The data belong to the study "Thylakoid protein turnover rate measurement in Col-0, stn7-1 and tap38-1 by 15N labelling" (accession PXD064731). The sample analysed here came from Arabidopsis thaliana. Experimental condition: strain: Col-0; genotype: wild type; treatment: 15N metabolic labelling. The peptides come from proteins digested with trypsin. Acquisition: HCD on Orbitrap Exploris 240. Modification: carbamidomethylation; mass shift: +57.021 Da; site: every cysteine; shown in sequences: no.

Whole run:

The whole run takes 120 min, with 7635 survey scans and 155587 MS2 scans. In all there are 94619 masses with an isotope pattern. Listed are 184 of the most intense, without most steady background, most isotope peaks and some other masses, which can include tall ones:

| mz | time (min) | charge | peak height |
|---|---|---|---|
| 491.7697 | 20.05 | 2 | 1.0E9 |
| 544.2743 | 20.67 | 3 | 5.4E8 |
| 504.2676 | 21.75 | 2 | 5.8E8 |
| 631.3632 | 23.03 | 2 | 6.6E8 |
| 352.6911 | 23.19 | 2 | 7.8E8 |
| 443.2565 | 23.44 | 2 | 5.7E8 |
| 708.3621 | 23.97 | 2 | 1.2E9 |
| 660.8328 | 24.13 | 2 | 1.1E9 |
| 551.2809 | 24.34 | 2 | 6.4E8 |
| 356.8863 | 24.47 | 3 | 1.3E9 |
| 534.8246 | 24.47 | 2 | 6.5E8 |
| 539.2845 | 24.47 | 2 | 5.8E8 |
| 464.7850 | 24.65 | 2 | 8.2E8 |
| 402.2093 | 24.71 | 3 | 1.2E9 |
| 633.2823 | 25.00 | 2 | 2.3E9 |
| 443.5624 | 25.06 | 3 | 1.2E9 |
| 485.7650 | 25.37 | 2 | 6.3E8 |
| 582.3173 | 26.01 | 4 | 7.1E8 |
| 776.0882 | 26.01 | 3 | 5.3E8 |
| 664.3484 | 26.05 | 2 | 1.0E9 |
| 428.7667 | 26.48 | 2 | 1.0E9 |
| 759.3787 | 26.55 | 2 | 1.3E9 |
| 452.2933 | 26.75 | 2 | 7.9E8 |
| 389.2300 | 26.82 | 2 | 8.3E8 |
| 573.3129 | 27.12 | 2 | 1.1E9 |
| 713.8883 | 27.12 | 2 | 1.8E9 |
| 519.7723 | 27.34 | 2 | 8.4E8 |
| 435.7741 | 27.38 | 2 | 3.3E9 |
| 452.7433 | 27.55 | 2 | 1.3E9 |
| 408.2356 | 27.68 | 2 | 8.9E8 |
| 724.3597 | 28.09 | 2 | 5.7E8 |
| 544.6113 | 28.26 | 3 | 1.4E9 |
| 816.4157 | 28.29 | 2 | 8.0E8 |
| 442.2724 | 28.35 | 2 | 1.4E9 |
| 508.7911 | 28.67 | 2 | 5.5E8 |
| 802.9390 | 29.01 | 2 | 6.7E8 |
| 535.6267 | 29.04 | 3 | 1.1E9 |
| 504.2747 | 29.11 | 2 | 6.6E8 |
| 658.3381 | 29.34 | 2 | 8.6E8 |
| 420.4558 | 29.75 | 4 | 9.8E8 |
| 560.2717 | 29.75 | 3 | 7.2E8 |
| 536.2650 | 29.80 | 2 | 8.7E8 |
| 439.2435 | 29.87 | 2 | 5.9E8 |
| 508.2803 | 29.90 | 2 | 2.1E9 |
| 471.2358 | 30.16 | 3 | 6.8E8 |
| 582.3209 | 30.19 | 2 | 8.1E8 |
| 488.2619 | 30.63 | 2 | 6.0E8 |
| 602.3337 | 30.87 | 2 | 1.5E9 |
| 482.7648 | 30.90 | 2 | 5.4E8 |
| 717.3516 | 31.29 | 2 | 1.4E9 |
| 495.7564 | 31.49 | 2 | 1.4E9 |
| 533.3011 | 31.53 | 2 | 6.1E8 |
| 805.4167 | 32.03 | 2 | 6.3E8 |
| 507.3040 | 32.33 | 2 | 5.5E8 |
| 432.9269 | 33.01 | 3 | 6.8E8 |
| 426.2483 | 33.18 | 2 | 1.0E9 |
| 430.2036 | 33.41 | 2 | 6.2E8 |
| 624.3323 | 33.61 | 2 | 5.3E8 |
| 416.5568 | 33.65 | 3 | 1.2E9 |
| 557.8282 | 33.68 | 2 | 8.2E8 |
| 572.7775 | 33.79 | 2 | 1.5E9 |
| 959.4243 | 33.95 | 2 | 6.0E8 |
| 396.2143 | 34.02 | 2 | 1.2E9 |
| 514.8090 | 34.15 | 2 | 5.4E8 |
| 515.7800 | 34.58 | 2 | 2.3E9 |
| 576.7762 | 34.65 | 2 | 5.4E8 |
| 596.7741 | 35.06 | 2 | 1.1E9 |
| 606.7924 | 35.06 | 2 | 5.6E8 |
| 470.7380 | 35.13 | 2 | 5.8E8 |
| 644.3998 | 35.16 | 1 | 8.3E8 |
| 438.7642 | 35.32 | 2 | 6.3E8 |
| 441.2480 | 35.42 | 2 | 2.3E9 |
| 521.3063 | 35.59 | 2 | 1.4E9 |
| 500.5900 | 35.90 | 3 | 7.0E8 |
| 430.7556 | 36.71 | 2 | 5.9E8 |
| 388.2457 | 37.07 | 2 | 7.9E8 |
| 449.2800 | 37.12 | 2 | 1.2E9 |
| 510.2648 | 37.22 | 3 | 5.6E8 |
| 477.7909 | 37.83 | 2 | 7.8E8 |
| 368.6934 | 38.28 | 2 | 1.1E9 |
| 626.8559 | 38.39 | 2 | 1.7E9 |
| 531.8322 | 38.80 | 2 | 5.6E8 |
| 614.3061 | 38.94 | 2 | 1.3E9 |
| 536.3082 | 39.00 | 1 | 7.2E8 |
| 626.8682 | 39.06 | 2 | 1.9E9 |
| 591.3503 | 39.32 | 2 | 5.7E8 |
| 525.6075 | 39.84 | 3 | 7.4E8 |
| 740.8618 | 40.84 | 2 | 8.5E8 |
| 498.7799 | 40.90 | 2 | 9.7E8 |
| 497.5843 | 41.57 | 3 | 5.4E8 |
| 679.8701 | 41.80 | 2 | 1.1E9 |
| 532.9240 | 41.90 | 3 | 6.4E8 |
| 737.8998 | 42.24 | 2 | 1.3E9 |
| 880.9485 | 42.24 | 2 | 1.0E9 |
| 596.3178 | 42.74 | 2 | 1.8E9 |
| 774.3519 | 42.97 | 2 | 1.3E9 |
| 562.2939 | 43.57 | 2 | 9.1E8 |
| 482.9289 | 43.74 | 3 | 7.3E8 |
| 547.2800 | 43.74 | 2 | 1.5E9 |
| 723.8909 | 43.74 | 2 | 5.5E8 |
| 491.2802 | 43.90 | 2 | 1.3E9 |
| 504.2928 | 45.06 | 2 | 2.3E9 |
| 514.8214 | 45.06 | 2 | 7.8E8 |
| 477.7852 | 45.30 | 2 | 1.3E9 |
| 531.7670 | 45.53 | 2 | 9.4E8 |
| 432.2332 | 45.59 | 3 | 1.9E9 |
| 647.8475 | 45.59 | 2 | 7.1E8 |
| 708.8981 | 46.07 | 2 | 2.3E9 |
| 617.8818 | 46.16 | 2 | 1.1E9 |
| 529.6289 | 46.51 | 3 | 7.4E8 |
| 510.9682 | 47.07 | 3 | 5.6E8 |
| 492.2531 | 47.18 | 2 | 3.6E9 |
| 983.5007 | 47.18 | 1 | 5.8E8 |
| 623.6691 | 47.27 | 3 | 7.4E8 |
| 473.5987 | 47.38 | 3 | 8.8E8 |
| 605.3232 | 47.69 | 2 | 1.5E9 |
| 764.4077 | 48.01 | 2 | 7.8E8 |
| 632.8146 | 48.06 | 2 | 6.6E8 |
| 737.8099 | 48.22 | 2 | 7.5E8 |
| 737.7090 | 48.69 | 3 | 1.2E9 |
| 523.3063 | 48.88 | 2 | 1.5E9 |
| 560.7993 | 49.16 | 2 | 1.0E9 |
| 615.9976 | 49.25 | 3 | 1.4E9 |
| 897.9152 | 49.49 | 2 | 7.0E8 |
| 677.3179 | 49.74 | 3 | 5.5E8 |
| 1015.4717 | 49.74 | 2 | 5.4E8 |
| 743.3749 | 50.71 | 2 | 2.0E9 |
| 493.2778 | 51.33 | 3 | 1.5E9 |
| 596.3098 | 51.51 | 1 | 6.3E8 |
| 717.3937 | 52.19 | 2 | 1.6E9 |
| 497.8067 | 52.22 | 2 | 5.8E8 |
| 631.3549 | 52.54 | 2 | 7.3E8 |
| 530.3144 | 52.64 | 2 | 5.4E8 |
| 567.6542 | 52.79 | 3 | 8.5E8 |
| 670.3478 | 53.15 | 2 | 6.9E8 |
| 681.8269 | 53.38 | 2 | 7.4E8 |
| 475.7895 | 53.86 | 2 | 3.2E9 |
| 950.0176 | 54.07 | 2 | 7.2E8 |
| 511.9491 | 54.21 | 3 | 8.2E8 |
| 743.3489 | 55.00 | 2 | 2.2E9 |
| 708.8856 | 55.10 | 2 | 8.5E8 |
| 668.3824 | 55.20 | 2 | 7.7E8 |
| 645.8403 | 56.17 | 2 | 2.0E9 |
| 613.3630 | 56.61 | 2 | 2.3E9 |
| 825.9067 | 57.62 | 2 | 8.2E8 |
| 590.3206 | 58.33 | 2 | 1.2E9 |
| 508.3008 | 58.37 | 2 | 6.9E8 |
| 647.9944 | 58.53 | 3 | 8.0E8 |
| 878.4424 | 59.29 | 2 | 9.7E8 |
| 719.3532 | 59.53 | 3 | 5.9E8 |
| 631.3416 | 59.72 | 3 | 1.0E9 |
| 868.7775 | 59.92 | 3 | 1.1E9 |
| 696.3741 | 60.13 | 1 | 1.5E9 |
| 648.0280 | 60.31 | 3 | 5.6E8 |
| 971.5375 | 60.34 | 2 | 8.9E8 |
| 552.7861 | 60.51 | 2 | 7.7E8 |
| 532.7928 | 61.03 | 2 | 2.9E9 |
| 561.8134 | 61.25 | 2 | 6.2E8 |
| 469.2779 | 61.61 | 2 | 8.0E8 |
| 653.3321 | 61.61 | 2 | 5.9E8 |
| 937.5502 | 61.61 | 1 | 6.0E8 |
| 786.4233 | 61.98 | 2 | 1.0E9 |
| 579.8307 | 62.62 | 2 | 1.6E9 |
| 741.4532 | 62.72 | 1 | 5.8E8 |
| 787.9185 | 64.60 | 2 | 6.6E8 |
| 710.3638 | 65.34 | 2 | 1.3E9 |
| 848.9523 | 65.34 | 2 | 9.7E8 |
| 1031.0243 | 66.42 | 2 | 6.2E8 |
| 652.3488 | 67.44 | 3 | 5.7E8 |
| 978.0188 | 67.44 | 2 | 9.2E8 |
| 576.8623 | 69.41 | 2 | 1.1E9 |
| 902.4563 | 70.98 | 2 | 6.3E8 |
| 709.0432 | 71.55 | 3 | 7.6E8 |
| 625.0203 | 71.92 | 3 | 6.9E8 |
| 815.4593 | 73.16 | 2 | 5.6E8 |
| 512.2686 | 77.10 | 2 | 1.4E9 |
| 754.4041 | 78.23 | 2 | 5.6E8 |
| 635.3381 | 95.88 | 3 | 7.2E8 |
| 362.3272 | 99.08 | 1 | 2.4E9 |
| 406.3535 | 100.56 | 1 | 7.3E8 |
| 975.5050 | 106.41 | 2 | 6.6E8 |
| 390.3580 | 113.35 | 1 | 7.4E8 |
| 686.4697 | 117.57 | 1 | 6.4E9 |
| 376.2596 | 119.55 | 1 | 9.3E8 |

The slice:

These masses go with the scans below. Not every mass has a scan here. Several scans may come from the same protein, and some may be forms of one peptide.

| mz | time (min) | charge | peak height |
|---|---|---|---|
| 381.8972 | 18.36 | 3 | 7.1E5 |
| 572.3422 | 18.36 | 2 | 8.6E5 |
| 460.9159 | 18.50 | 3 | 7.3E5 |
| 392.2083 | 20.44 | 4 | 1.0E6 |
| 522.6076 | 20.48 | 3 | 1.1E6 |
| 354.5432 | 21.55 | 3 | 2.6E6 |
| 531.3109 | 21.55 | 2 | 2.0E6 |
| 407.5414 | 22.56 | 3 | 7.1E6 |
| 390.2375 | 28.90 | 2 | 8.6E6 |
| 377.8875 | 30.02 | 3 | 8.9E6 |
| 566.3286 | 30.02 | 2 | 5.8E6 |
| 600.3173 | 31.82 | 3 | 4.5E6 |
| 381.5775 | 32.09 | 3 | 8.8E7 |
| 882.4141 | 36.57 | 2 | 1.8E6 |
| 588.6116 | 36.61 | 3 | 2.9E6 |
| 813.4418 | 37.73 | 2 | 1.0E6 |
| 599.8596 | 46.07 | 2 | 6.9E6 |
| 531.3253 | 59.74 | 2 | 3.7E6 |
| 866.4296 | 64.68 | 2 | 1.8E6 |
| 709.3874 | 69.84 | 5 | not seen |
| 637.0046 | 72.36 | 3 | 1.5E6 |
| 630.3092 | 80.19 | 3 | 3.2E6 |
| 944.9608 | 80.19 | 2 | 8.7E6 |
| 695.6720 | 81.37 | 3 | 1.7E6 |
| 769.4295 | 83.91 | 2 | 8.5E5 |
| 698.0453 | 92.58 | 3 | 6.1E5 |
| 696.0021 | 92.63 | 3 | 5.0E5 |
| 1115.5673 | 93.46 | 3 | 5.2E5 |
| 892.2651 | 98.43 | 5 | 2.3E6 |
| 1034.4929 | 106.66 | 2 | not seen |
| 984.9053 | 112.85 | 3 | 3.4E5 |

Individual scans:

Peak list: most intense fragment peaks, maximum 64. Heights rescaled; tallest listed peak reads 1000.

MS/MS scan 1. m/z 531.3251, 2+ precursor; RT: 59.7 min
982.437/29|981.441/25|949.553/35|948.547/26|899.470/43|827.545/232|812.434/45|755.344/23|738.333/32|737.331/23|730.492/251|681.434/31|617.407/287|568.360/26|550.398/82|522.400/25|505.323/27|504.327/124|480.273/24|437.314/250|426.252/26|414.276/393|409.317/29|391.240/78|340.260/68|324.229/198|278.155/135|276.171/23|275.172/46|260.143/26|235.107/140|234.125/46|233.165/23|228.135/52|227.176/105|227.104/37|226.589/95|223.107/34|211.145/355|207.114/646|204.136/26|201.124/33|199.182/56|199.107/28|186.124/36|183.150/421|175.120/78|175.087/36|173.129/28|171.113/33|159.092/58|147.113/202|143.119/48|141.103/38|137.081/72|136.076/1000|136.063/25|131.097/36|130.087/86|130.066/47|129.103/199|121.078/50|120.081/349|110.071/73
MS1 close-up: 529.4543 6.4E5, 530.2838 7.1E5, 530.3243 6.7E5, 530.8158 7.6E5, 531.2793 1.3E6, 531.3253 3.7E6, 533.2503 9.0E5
Suggested sequence: YAPLILIMK (prob. 99%)
Fragment ions: y1-H2O (129.103) | y1-NH3 (130.087) | Imm-Y (136.076) | Imm-Y M+1 (137.081) | y1 (147.113) | internal-PL-CO (183.150) | internal-LI-CO (199.182) | a2 (207.114) | internal-PL (211.145) | internal-LI (227.176) | b2 (235.107) | y2-H2O (260.143) | y2 (278.155) | internal-PLI (324.229) | internal-LIL (340.260) | y3 (391.240) | y7++ (414.276) | internal-PLIL (437.314) | y4 (504.327) | internal-PLILI (550.398) | y5 (617.407) | internal-PLILIM (681.434) | y6 (730.492) | y7 (827.545)

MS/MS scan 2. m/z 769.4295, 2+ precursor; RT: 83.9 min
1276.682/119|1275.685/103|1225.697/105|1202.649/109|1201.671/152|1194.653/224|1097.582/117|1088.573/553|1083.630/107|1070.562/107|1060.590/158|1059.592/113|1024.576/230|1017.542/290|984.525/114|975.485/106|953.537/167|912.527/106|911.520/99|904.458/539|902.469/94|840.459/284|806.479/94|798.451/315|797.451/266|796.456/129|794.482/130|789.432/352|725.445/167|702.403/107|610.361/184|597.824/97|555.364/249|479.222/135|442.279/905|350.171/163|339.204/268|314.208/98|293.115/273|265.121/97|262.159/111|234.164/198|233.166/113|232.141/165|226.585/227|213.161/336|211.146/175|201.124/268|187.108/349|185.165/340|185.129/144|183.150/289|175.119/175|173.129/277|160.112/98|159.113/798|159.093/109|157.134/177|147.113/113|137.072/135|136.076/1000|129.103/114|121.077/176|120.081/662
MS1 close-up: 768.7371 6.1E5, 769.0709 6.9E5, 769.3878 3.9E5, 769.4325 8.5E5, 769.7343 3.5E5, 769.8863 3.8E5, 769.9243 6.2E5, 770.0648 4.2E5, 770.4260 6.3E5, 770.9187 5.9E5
Suggested sequence: VIMPLEMILTSYK (prob. 90%)
Fragment ions: y1-H2O (129.103) | Imm-Y (136.076) | y1 (147.113) | a2 (185.165) | b2 (213.161) | y10++ (597.824) | y8 (984.525) | y9 (1097.582) | y10 (1194.653)

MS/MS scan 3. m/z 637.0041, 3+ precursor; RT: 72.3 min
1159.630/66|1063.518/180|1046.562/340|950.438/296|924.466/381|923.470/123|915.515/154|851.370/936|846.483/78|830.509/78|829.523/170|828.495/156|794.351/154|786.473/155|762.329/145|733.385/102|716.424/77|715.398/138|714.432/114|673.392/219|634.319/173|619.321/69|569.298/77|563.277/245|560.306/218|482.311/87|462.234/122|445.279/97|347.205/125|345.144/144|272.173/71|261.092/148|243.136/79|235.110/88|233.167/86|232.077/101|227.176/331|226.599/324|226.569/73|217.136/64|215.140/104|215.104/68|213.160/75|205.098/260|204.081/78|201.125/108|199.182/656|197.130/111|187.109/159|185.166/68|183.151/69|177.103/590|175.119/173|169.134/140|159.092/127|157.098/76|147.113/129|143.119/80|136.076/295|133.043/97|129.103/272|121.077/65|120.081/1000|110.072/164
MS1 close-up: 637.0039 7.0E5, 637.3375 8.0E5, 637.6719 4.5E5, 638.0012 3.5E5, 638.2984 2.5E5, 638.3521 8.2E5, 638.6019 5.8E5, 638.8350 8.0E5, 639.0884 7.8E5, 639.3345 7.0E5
Suggested sequence: GFAGTSVLILVGCATDTAR (prob. 99%)
Fragment ions: Imm-F (120.081) | Imm-C(cam) (133.043) | y1 (175.119) | a2 (177.103) | b2 (205.098) | y3 (347.205) | y4 (462.234) | y5 (563.277) | y6 (634.319) | b8 (733.385) | y7 (794.351) | b9 (846.483) | y8 (851.370) | y9 (950.438) | y10 (1063.518)

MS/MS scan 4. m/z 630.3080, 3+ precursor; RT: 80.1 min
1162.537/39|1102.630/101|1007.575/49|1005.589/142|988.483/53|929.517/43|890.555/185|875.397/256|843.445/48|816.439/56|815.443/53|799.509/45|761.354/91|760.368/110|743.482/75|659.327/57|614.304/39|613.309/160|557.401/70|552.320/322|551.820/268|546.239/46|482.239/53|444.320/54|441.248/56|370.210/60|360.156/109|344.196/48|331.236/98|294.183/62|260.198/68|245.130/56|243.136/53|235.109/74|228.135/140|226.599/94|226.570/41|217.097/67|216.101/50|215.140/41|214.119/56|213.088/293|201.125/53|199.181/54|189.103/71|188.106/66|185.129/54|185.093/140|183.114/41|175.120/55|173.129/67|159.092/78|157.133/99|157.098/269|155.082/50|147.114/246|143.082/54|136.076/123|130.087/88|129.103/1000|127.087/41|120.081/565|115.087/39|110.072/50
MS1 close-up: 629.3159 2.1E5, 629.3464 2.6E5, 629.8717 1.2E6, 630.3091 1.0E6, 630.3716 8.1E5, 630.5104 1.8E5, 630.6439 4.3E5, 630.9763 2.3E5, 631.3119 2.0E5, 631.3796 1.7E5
Suggested sequence: GVAAAIEDSSIDFGDFFK (prob. 99%)
Fragment ions: internal-AA-CO (115.087) | Imm-F (120.081) | a2 (129.103) | y1-NH3 (130.087) | internal-AA (143.082) | y1 (147.114) | b2 (157.098) | internal-AI-CO (157.133) | internal-SI-CO (173.129) | internal-SI-H2O (183.114) | internal-AI (185.129) | internal-SI (201.125) | internal-AAA (214.119) | internal-IE-CO (215.140) | b3 (228.135) | internal-IE (243.136) | y2 (294.183) | b5 (370.210) | y3 (441.248) | y6 (760.368) | y7 (875.397) | y8 (988.483) | y10 (1162.537)
Probably mixed in: GVPDFWLIALK [z=2] - y2 (260.198) | y3 (331.236) | y4 (444.320) | y5 (557.401) | y6 (743.482) | y7 (890.555) | y9 (1102.630)

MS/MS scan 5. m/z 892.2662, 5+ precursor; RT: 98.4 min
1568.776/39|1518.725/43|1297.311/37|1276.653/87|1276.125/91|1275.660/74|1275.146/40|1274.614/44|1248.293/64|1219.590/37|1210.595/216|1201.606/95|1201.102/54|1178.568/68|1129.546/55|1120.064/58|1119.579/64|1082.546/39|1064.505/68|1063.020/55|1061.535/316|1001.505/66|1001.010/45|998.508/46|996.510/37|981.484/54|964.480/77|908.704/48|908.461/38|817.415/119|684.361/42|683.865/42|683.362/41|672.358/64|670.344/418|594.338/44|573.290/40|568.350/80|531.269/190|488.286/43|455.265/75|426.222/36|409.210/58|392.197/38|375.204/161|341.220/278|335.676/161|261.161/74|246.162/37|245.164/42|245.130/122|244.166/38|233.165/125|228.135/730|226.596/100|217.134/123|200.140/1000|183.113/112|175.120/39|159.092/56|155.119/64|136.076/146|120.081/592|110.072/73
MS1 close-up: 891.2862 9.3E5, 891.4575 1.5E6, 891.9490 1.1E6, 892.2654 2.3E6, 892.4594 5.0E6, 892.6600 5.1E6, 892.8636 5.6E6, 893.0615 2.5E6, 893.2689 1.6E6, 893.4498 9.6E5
Suggested sequence: NLINLFIPFLHVEEETFYLENNQHQVTLPFFPFHNR (prob. 99%)
Fragment ions: Imm-H (110.072) | Imm-F (120.081) | Imm-Y (136.076) | y1 (175.120) | a2 (200.140) | internal-PF-CO (217.134) | b2 (228.135) | internal-LF-CO (233.165) | internal-PF (245.130) | internal-LF (261.161) | y5++ (335.676) | b3 (341.220) | internal-NLF (375.204) | internal-PFF (392.197) | y6++ (409.210) | y3 (426.222) | b4 (455.265) | internal-INLF (488.286) | y8++ (531.269) | b5 (568.350) | y4 (573.290) | internal-PFLHV (594.338) | y5 (670.344) | y6 (817.415) | y7 (964.480) | y16++ (998.508) | y8 (1061.535) | y17++ (1063.020) | y18++ (1119.579) | y19++ (1201.102) | y19++ M+1 (1201.606) | y29+++ (1210.595) | y30+++ (1248.293) | y10 (1275.660) | y10 M+1 (1276.653) | y31+++ (1297.311) | y24++ (1518.725)

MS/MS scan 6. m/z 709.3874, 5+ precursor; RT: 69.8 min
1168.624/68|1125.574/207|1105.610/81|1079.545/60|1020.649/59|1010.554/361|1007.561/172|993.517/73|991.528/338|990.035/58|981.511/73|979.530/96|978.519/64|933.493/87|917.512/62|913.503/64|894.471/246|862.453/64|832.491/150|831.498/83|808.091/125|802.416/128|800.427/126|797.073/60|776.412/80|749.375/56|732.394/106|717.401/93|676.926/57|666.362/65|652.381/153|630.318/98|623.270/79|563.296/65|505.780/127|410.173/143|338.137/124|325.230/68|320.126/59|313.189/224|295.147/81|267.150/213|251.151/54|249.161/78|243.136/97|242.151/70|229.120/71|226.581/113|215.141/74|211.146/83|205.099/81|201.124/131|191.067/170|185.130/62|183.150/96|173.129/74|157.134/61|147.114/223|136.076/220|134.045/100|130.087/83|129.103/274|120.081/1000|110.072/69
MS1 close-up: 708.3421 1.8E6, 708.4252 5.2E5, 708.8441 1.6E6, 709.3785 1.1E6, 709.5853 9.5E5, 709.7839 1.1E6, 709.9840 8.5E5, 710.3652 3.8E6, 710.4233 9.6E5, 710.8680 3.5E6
Suggested sequence: SNIHTLLDLLNNSQEDLIKIEHFHVEDVKK with an M+1 precursor (prob. 50%) / something unlisted (prob. 50%)
Fragment ions: Imm-H (110.072) | Imm-F (120.081) | y1-H2O (129.103) | y1-NH3 (130.087) | y1 (147.114) | b6 (666.362) | y20+++ (808.091) | b8 (894.471) | y16-NH3++ (981.511) | y16++ (990.035) | b9 (1007.561)

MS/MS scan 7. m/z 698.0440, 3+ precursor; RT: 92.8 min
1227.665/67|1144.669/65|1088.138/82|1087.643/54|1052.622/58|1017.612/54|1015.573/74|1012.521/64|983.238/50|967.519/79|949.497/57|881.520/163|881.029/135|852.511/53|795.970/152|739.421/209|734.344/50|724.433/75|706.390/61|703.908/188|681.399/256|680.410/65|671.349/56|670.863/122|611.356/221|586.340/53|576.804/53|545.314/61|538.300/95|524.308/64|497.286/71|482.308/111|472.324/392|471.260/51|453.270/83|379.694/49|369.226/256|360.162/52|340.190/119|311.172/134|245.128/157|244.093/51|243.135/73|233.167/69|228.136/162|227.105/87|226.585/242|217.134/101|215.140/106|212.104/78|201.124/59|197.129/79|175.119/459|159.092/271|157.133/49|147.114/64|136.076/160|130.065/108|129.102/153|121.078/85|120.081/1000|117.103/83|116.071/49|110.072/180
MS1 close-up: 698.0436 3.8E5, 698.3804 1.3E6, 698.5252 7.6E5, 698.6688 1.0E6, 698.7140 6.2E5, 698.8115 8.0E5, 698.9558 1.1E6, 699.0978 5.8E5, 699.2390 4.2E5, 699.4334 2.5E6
Suggested sequence: ELAFQYIFIDQLELPPR (prob. 99%)
Fragment ions: Imm-F (120.081) | Imm-Y (136.076) | y1 (175.119) | a2 (215.140) | b2 (243.135) | internal-ELP (340.190) | y3 (369.226) | internal-LELP (453.270) | y4 (482.308) | y5 (611.356) | y6 (724.433) | b6-H2O (734.344) | y8-H2O (949.497) | y8 (967.519) | b8 (1012.521) | y10 (1227.665)

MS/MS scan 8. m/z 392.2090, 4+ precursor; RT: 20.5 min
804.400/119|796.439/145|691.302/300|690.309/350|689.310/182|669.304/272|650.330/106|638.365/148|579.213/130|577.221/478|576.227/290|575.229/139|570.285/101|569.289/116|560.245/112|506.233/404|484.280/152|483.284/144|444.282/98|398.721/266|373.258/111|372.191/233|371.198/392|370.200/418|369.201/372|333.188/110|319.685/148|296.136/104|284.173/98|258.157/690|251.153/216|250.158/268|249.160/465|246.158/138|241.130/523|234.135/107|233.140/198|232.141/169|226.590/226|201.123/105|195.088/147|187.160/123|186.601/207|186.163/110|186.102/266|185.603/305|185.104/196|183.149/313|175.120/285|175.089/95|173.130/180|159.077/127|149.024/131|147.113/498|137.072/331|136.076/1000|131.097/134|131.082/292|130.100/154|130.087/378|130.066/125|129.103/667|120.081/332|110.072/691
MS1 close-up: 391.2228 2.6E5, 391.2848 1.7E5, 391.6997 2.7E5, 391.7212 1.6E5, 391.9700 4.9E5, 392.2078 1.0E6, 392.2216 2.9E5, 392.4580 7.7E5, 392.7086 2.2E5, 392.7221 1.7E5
Suggested sequence: TGHYTPISAGHSPLK (prob. 99%)
Fragment ions: Imm-H (110.072) | y1-H2O (129.103) | y1-NH3 (130.087) | a2 (131.082) | Imm-Y (136.076) | y1 (147.113) | b2 (159.077) | b3 (296.136) | y6++ (319.685) | y8++ (398.721) | y4 (444.282) | b5 (560.245) | y6 (638.365) | y8 (796.439)

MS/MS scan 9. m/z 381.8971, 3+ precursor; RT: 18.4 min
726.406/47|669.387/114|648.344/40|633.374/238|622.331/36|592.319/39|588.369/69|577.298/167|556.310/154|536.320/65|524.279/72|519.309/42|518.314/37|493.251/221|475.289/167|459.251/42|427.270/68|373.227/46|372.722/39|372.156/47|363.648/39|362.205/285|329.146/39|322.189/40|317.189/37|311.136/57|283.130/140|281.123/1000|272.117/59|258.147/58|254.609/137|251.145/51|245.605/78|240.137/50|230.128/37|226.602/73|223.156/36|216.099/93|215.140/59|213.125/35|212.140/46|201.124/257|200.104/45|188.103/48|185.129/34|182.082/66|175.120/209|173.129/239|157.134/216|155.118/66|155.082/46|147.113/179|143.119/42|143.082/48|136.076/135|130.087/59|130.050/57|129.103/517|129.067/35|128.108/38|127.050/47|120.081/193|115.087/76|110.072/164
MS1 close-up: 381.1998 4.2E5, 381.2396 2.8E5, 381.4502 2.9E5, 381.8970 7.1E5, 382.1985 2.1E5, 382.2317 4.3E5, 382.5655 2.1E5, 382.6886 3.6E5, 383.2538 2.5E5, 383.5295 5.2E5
Suggested sequence: KVQAEIISQK (prob. 99%)
Fragment ions: y1-H2O (129.103) | y1-NH3 (130.087) | y1 (147.113) | y2-NH3 (258.147) | y3 (362.205) | b4 (427.270) | y4 (475.289) | b5 (556.310) | y5 (588.369) | b6 (669.387)

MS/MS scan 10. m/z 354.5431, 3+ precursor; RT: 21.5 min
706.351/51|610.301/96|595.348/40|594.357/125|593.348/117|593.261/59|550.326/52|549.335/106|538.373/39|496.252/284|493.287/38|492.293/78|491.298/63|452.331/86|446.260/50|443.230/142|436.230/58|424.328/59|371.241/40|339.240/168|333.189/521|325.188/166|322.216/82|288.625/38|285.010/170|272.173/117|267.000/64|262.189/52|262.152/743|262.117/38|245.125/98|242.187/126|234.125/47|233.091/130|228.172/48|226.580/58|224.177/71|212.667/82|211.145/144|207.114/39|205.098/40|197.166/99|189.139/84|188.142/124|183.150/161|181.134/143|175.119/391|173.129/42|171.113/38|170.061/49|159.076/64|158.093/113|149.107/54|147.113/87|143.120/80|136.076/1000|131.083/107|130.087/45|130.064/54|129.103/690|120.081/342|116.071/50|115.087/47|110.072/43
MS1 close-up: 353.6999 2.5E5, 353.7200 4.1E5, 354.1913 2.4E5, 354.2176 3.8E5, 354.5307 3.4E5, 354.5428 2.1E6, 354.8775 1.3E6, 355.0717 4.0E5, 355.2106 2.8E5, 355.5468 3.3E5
Suggested sequence: KIPLNYASR (prob. 99%)
Fragment ions: internal-AS-CO (131.083) | Imm-Y (136.076) | y1-NH3 (158.093) | internal-AS (159.076) | y1 (175.119) | internal-IP-CO (183.150) | internal-IP (211.145) | b2-H2O (224.177) | b2 (242.187) | y2-NH3 (245.125) | y2 (262.152) | b3-NH3 (322.216) | internal-PLN (325.188) | y3 (333.189) | b3 (339.240) | a4 (424.328) | b4 (452.331) | y4 (496.252) | b5-NH3 (549.335) | y5 (610.301) | y6-NH3 (706.351)

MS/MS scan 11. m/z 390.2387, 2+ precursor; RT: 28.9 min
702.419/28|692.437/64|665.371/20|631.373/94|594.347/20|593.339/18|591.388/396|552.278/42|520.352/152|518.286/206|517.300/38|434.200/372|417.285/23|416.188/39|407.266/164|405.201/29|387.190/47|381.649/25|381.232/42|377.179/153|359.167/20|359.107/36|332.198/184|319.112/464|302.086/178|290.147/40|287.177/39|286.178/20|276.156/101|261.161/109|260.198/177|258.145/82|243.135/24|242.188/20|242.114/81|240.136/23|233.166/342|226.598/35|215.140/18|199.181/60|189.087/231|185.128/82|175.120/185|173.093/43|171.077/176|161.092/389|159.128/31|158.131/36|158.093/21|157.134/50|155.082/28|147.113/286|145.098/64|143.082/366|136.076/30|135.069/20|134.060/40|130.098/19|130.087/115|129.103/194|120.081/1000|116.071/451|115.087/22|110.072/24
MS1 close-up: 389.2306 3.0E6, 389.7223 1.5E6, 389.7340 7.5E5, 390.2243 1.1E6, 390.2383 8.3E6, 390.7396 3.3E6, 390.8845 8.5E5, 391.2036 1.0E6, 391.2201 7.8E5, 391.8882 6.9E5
Suggested sequence: STALFIK (prob. 99%)
Fragment ions: Imm-F (120.081) | y1-H2O (129.103) | y1-NH3 (130.087) | internal-TA-CO (145.098) | y1 (147.113) | internal-TA-H2O (155.082) | internal-AL-CO (157.134) | a2 (161.092) | b2-H2O (171.077) | internal-TA (173.093) | internal-AL (185.128) | b2 (189.087) | internal-LF-CO (233.166) | b3-H2O (242.114) | y2-H2O (242.188) | y2 (260.198) | internal-LF (261.161) | internal-TAL (286.178) | internal-ALF (332.198) | prec-H2O++ (381.232) | y3 (407.266) | y4 (520.352) | y5 (591.388) | y6 (692.437)

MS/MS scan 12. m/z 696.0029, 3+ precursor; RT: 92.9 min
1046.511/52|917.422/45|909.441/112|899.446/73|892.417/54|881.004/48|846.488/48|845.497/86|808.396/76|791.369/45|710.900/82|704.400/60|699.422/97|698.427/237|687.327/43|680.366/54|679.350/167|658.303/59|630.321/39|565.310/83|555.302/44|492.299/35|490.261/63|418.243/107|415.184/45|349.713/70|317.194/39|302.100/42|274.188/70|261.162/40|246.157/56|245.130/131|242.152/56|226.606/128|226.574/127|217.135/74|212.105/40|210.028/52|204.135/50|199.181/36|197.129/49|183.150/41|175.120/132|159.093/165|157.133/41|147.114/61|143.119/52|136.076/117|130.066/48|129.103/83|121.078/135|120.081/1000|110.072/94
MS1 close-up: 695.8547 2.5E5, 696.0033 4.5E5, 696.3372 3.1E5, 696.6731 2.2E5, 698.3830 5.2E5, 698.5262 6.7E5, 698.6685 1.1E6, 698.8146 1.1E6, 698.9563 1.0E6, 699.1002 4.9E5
Suggested sequence: LN(+0.98)GELLEEFMTENFTAAR (prob. 95%)
Fragment ions: Imm-F (120.081) | y1 (175.120) | y2 (246.157) | internal-N(+0.98)GE (302.100) | y3 (317.194) | b4 (415.184) | y4 (418.243) | y5 (565.310) | y17+++ (658.303) | y6 (679.350) | y7-NH3 (791.369) | y7 (808.396) | y8-NH3 (892.417) | b8 (899.446) | y8 (909.441) | b9 (1046.511)

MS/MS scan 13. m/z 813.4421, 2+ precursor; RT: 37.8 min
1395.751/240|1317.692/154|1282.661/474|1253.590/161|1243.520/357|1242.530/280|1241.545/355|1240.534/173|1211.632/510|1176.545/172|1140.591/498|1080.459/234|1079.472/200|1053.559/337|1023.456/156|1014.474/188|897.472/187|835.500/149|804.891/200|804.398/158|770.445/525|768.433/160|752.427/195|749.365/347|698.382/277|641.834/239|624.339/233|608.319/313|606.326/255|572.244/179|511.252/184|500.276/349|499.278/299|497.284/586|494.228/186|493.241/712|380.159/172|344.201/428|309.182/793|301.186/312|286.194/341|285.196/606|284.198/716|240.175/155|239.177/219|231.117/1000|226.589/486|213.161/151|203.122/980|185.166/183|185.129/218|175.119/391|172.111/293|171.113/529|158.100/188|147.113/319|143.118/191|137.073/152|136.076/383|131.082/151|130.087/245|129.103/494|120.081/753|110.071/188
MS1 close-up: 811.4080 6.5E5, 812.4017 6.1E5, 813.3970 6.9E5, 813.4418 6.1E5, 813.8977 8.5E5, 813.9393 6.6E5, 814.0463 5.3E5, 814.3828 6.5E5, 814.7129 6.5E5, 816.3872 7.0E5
Suggested sequence: MVLAASGVEHEELLK (prob. 55%) / MVLAASGIDHEELLK (prob. 40%)
Fragment ions for the leading candidate: Imm-H (110.071) | y1-H2O (129.103) | y1-NH3 (130.087) | y1 (147.113) | a2 (203.122) | b2 (231.117) | internal-VLA (284.198) | b3 (344.201) | y11++ (606.326) | y12++ (641.834) | y13++ (698.382) | y6 (768.433) | y7 (897.472) | y9 (1053.559) | y10 (1140.591) | y11 (1211.632) | b12 (1253.590) | y12 (1282.661) | y13 (1395.751)

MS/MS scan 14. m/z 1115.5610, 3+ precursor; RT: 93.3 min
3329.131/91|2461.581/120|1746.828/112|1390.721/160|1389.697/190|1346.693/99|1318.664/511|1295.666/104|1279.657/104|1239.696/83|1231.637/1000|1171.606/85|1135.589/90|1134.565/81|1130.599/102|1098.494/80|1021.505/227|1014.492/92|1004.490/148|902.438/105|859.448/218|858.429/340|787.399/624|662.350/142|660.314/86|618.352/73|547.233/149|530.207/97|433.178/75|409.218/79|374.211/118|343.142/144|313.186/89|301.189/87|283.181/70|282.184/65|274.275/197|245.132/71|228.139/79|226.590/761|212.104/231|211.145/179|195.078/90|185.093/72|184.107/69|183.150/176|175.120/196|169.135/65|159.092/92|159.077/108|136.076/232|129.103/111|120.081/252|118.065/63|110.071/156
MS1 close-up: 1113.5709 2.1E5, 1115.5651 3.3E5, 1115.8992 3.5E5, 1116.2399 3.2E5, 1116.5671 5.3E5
Suggested sequence: NPMGFLLEAIHSAGYSGPLASPLYAPESALDR (prob. 90%)
Fragment ions: Imm-H (110.071) | Imm-F (120.081) | Imm-Y (136.076) | internal-SA (159.077) | y1 (175.120) | internal-PL-CO (183.150) | a2 (184.107) | internal-SP (185.093) | b2-NH3 (195.078) | internal-PL (211.145) | b2 (212.104) | internal-PLA (282.184) | b3 (343.142) | internal-AIHS (409.218) | b5-NH3 (530.207) | b5 (547.233) | b6 (660.314) | y7 (787.399) | y8 (858.429) | b8 (902.438) | y9 (1021.505) | y10 (1134.565) | y11 (1231.637) | b25++ (1279.657) | y12 (1318.664) | y13 (1389.697) | y27-H2O++ (1390.721)

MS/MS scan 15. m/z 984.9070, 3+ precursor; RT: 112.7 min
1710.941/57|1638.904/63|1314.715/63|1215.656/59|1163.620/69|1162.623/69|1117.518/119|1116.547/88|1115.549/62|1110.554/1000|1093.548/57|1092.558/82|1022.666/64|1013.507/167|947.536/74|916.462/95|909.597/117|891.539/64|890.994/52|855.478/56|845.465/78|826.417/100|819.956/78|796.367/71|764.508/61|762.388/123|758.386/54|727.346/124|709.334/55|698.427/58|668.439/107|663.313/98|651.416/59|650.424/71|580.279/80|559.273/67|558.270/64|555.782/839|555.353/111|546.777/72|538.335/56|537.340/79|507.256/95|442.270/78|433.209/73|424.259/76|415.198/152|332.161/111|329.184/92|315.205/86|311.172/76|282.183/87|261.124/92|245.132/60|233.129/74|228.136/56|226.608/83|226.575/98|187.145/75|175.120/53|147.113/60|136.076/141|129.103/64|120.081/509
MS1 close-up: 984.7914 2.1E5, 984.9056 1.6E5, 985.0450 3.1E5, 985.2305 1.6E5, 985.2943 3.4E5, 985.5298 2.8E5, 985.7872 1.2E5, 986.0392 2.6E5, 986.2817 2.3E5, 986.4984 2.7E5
Suggested sequence: ISVLGSAFLAVLAAGPAVVEQITHLTAFR with an M+1 precursor (prob. 90%)
Fragment ions: Imm-F (120.081) | y1 (175.120) | b3-H2O (282.183) | y15++ (819.956) | y7 (845.465) | y16++ (855.478) | y17++ (890.994) | y18++ (947.536) | y10 (1215.656) | y11 (1314.715) | y15 (1638.904)

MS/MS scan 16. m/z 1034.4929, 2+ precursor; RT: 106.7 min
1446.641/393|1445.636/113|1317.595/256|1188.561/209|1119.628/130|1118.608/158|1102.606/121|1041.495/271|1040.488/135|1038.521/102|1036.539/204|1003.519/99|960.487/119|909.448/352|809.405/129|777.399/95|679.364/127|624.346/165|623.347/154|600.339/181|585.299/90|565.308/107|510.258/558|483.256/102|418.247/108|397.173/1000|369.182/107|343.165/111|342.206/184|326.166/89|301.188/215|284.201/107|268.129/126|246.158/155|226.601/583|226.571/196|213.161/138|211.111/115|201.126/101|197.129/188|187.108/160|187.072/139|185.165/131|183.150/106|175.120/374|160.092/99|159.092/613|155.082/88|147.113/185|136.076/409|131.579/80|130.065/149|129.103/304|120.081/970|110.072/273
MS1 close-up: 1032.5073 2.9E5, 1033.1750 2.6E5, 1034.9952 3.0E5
Against scan 12, this peptide measures about 18.02 Da lighter. Shared peaks include that scan's y1, y2, y4, y5, y6 and y8. Moved by the same mass: scan 12's b4 to 397.173.
Suggested sequence: LN(-17.03)GELLEEFMTENFTAAR (prob. 70%) / something unlisted (prob. 30%)
Fragment ions: Imm-F (120.081) | y1 (175.120) | b2 (211.111) | y2 (246.158) | b3 (268.129) | a4 (369.182) | b4 (397.173) | y4 (418.247) | b5 (510.258) | y5 (565.308) | b6 (623.347) | y6 (679.364) | y8 (909.448) | y9 (1040.488) | y12 (1445.636)

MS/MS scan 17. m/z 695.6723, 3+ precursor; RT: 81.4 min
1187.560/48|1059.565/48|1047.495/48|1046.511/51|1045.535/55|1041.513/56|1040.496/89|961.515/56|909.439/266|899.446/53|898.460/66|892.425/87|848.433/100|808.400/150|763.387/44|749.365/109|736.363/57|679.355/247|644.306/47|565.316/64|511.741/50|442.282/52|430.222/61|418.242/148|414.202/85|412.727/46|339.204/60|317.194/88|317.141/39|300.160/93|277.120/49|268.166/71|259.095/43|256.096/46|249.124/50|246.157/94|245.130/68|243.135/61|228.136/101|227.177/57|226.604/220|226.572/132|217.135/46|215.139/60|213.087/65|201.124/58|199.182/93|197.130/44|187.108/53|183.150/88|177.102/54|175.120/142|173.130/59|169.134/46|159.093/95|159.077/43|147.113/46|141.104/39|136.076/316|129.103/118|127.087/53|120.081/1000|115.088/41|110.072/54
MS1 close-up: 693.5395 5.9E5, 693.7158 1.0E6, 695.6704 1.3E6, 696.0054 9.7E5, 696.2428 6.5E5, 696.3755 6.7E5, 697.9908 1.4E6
Relative to scan 12, this peptide measures about 0.99 Da lighter. The peaks in common include scan 12's y1, y2, y3, y4, y5, y6, y7 and y8. Shifted by that mass: that scan's b4 to 414.202, b8 to 898.460, b9 to 1045.535.
Suggested sequence: LNGELLEEFMTENFTAAR (prob. 99%)
Fragment ions: Imm-F (120.081) | y1 (175.120) | internal-LL-CO (199.182) | internal-EL-CO (215.139) | internal-LL (227.177) | b2 (228.136) | internal-EL (243.135) | y2 (246.157) | internal-FT (249.124) | internal-EE (259.095) | internal-EF (277.120) | internal-GEL (300.160) | y3 (317.194) | b4 (414.202) | y4 (418.242) | y9-H2O++ (511.741) | y5 (565.316) | y6 (679.355) | y7 (808.400) | y8-NH3 (892.425) | b8 (898.460) | y8 (909.439) | y9 (1040.496) | b9 (1045.535) | y10 (1187.560)

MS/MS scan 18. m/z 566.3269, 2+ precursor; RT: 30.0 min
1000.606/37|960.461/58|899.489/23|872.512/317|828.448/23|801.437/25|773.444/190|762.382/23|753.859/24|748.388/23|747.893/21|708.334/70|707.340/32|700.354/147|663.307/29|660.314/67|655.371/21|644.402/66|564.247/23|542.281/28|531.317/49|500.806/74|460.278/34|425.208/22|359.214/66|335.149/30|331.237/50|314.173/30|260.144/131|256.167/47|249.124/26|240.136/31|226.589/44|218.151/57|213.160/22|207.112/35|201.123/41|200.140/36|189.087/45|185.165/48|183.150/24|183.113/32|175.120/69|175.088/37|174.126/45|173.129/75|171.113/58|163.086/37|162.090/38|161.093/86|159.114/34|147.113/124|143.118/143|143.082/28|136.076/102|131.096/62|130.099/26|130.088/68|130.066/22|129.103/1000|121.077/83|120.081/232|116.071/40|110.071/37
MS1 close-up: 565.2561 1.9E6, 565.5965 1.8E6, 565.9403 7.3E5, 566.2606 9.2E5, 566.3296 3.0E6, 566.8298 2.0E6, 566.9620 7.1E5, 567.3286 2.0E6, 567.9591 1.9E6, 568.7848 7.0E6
Suggested sequence: MKVEIAELAK (prob. 99%)
Fragment ions: y1-H2O (129.103) | y1-NH3 (130.088) | y1 (147.113) | y2-H2O (200.140) | y2-NH3 (201.123) | y2 (218.151) | b2 (260.144) | internal-EIA (314.173) | y3 (331.237) | b3 (359.214) | y4 (460.278) | y9++ (500.806) | y5 (531.317) | y6 (644.402) | y7 (773.444) | y8 (872.512) | y9 (1000.606)

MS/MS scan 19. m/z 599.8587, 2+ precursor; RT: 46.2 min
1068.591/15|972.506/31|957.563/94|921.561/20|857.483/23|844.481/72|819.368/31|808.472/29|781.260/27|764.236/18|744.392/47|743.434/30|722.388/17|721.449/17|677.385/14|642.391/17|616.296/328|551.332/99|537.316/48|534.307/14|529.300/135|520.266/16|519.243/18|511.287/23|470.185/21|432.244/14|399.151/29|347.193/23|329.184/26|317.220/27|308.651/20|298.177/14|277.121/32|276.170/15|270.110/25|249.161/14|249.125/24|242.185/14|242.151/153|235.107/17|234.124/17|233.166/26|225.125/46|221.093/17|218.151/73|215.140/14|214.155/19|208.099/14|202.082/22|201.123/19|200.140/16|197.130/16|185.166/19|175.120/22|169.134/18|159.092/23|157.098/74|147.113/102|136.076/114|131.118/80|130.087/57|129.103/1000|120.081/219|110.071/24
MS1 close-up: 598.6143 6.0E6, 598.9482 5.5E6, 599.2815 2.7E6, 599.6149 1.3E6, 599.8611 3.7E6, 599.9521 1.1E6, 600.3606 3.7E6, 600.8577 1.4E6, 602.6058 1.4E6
Suggested sequence: LQITTLPN(+0.98)GLK (prob. 99%)
Fragment ions: y1-H2O (129.103) | y1-NH3 (130.087) | y1 (147.113) | a2 (214.155) | b2-NH3 (225.125) | b2 (242.151) | y2-H2O (242.185) | internal-PN(+0.98)G (270.110) | y3 (317.220) | y4 (432.244) | y5 (529.300) | y10-H2O++ (534.307) | y6 (642.391) | y7 (743.434) | y8 (844.481) | y9 (957.563) | y10-NH3 (1068.591)

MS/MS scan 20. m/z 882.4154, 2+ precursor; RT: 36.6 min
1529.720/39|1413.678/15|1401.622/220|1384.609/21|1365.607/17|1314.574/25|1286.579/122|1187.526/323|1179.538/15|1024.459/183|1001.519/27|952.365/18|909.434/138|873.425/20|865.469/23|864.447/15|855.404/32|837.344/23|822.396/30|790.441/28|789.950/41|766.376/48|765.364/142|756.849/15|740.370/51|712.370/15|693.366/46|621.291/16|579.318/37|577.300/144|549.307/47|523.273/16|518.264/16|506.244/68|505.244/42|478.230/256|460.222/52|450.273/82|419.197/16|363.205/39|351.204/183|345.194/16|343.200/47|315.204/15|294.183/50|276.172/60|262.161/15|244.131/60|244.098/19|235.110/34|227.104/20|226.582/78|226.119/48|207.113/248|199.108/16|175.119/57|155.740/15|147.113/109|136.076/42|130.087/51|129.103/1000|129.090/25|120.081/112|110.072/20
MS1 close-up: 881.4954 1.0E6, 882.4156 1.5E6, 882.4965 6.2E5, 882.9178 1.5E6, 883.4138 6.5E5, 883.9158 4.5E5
Suggested sequence: SFKDVYDSENEVGFK (prob. 99%)
Fragment ions: Imm-F (120.081) | y1-H2O (129.103) | y1-NH3 (130.087) | Imm-Y (136.076) | y1 (147.113) | a2 (207.113) | b2 (235.110) | internal-KD (244.131) | y2-H2O (276.172) | y2 (294.183) | internal-KDV (343.200) | b3-H2O (345.194) | y3 (351.204) | b3 (363.205) | b7-H2O++ (419.197) | y4 (450.273) | b4-H2O (460.222) | b4 (478.230) | a5 (549.307) | b5 (577.300) | y5 (579.318) | y6 (693.366) | a6 (712.370) | b6 (740.370) | y13-NH3++ (756.849) | y13++ (765.364) | y7 (822.396) | b7 (855.404) | y8 (909.434) | y9 (1024.459) | y10 (1187.526) | y11 (1286.579) | b11 (1314.574) | y12-NH3 (1384.609) | y12 (1401.622) | y13 (1529.720)

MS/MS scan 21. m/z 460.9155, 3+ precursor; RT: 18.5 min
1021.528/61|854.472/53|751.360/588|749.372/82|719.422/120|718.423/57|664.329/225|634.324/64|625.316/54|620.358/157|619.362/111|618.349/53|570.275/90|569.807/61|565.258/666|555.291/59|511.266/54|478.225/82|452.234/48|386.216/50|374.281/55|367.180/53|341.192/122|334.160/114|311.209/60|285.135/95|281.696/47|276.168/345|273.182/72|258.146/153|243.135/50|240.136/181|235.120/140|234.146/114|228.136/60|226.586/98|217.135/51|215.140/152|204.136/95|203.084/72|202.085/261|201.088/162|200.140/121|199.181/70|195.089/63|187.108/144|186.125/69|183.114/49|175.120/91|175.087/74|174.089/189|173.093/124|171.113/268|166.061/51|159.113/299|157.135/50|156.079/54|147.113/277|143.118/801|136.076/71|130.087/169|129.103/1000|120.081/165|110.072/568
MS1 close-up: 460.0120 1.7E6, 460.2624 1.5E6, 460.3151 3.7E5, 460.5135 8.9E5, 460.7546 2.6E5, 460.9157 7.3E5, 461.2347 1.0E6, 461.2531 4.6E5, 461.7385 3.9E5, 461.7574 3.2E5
Suggested sequence: IEHFHVEDVKK (prob. 99%)
Fragment ions: Imm-H (110.072) | Imm-F (120.081) | y1-H2O (129.103) | y1-NH3 (130.087) | y1 (147.113) | a2 (215.140) | b2 (243.135) | y3 (374.281) | y9++ (569.807) | y5 (618.349) | y10-H2O++ (625.316) | y10++ (634.324) | b5 (664.329) | y7 (854.472)
Probably mixed in: GLSVSSDTR [z=2] - b2 (171.113) | y1 (175.120) | b3 (258.146) | y2 (276.168) | y4 (478.225) | y5 (565.258) | y7 (751.360)

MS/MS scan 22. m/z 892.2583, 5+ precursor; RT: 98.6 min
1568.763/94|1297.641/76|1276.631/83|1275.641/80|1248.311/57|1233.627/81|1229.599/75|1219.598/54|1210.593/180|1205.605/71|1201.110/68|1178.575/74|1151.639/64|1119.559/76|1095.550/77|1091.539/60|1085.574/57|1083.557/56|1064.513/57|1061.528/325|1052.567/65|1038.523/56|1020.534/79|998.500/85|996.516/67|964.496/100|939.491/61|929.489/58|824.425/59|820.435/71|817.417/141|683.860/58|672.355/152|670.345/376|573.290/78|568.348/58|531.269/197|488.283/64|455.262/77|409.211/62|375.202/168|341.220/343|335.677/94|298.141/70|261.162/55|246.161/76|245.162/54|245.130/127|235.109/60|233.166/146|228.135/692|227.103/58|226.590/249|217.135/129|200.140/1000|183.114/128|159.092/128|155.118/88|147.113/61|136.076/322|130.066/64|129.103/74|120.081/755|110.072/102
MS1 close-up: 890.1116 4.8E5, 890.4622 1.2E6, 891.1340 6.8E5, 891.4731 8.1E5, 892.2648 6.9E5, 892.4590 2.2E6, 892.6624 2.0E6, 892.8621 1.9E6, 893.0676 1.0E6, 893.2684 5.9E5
Same precursor as scan 5 and at about the same time. The peaks in common include that scan's y8, y8++, y10, y16++, y18++, y19++, y29+++ and y30+++.
Suggested sequence: NLINLFIPFLHVEEETFYLENNQHQVTLPFFPFHNR (prob. 90%)
Fragment ions: Imm-H (110.072) | Imm-F (120.081) | Imm-Y (136.076) | a2 (200.140) | internal-PF-CO (217.135) | b2 (228.135) | internal-LF-CO (233.166) | internal-PF (245.130) | internal-LF (261.162) | y5++ (335.677) | b3 (341.220) | internal-NLF (375.202) | y6++ (409.211) | b4 (455.262) | y8++ (531.269) | b5 (568.348) | y4 (573.290) | y5 (670.345) | y6 (817.417) | y13++ (820.435) | y7 (964.496) | y16++ (998.500) | b17-NH3++ (1020.534) | y8 (1061.528) | y26+++ (1091.539) | y18++ (1119.559) | y19++ (1201.110) | y29+++ (1210.593) | y30+++ (1248.311) | y10 (1275.641)

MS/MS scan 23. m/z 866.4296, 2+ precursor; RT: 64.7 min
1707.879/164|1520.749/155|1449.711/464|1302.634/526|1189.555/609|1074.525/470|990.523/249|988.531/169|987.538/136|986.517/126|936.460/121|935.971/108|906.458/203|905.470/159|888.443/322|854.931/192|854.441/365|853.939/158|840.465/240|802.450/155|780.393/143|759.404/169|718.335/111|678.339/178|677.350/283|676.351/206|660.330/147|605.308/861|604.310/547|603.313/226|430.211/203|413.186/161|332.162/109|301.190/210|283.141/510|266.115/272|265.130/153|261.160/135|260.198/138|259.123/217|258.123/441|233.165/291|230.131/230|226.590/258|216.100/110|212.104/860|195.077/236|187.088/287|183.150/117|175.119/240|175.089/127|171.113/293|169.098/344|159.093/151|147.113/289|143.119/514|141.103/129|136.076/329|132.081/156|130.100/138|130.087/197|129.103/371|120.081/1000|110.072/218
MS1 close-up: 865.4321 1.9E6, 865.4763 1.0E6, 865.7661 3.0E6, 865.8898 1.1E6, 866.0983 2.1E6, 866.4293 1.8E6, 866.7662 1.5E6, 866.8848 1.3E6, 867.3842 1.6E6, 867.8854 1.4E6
Suggested sequence: NPAFLDWEVNEELR (prob. 99%)
Fragment ions: Imm-F (120.081) | Imm-W (159.093) | y1 (175.119) | b2-NH3 (195.077) | b2 (212.104) | b3-H2O (265.130) | b3-NH3 (266.115) | b3 (283.141) | b4-NH3 (413.186) | b4 (430.211) | y5 (660.330) | y6 (759.404) | y7 (888.443) | y8 (1074.525) | y9 (1189.555) | y10 (1302.634) | y11 (1449.711) | y12 (1520.749)

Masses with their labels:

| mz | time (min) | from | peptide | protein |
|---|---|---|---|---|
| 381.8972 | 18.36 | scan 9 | KVQAEIISQK | SCY1 |
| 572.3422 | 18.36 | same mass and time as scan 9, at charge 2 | KVQAEIISQK | SCY1 |
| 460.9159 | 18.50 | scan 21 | IEHFHVEDVKK | rpoA |
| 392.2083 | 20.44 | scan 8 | TGHYTPISAGHSPLK | CBF5 |
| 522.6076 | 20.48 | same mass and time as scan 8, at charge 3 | TGHYTPISAGHSPLK | CBF5 |
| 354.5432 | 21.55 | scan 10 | KIPLNYASR | SCY1 |
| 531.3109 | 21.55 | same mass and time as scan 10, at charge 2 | KIPLNYASR | SCY1 |
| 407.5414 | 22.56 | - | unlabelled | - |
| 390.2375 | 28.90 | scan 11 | STALFIK | SCY1 |
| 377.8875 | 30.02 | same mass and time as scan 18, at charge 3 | MKVEIAELAK | MPPalpha1 |
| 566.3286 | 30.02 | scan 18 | MKVEIAELAK | MPPalpha1 |
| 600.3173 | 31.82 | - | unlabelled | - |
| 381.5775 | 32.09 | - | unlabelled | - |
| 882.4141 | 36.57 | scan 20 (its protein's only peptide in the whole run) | SFKDVYDSENEVGFK | hypothetical protein (A0A654F9L2) (rests on one peptide) |
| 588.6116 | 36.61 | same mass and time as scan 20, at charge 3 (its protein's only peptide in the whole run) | SFKDVYDSENEVGFK | hypothetical protein (A0A654F9L2) (rests on one peptide) |
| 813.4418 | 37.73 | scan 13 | MVLAASGVEHEELLK (uncertain) | MPPalpha1, if the peptide is right |
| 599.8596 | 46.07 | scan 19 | LQITTLPN(+0.98)GLK | MPPalpha1 |
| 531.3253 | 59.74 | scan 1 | YAPLILIMK | PNP1 |
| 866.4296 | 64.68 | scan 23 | NPAFLDWEVNEELR | MPPalpha1 (or a close relative) |
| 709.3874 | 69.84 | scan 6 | SNIHTLLDLLNNSQEDLIKIEHFHVEDVKK with an M+1 precursor (only a guess) | rpoA, if the peptide is right |
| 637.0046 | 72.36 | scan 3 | GFAGTSVLILVGCATDTAR | SCY1 |
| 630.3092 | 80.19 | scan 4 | GVAAAIEDSSIDFGDFFK | SCY1 |
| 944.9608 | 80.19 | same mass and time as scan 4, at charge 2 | GVAAAIEDSSIDFGDFFK | SCY1 |
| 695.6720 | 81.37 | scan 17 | LNGELLEEFMTENFTAAR | MPPalpha1 |
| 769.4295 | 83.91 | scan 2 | VIMPLEMILTSYK | CBF5 |
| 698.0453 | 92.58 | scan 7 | ELAFQYIFIDQLELPPR | rpoA |
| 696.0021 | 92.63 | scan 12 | LN(+0.98)GELLEEFMTENFTAAR | MPPalpha1 |
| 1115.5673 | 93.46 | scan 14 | NPMGFLLEAIHSAGYSGPLASPLYAPESALDR | MPPalpha1 |
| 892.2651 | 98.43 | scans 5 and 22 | NLINLFIPFLHVEEETFYLENNQHQVTLPFFPFHNR | rpoA |
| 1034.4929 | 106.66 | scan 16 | LN(-17.03)GELLEEFMTENFTAAR (uncertain) | MPPalpha1, if the peptide is right |
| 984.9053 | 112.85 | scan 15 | ISVLGSAFLAVLAAGPAVVEQITHLTAFR with an M+1 precursor | SCY1 |

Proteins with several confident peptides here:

- Scans 2 and 8: 2 peptides of H/ACA ribonucleoprotein complex subunit 4 (CBF5, Q9LD90). These scans cover residues 57-71 and 276-288 of its 565 residues.
- Scans 3, 4, 9, 10, 11 and 15: 6 peptides of Preprotein translocase subunit SCY1, chloroplastic (SCY1, Q38885). These scans cover residues 118-135, 354-362, 468-474 and 480-537 of its 551 residues.
- Scans 5, 7, 21 and 22: 3 peptides of DNA-directed RNA polymerase subunit alpha (rpoA, P56762). These scans cover residues 221-256, 268-284 and 311-321 of its 329 residues. Scan 6 may belong here too.
- Scans 12, 14, 17, 18, 19 and 23: 5 peptides of Probable mitochondrial-processing peptidase subunit alpha-1, mitochondrial (MPPalpha1, Q9ZU25). These scans cover residues 78-88, 183-196 and 198-257 of its 503 residues. 1 of the peptides could also come from a close relative. Scans 13 and 16 may belong here too.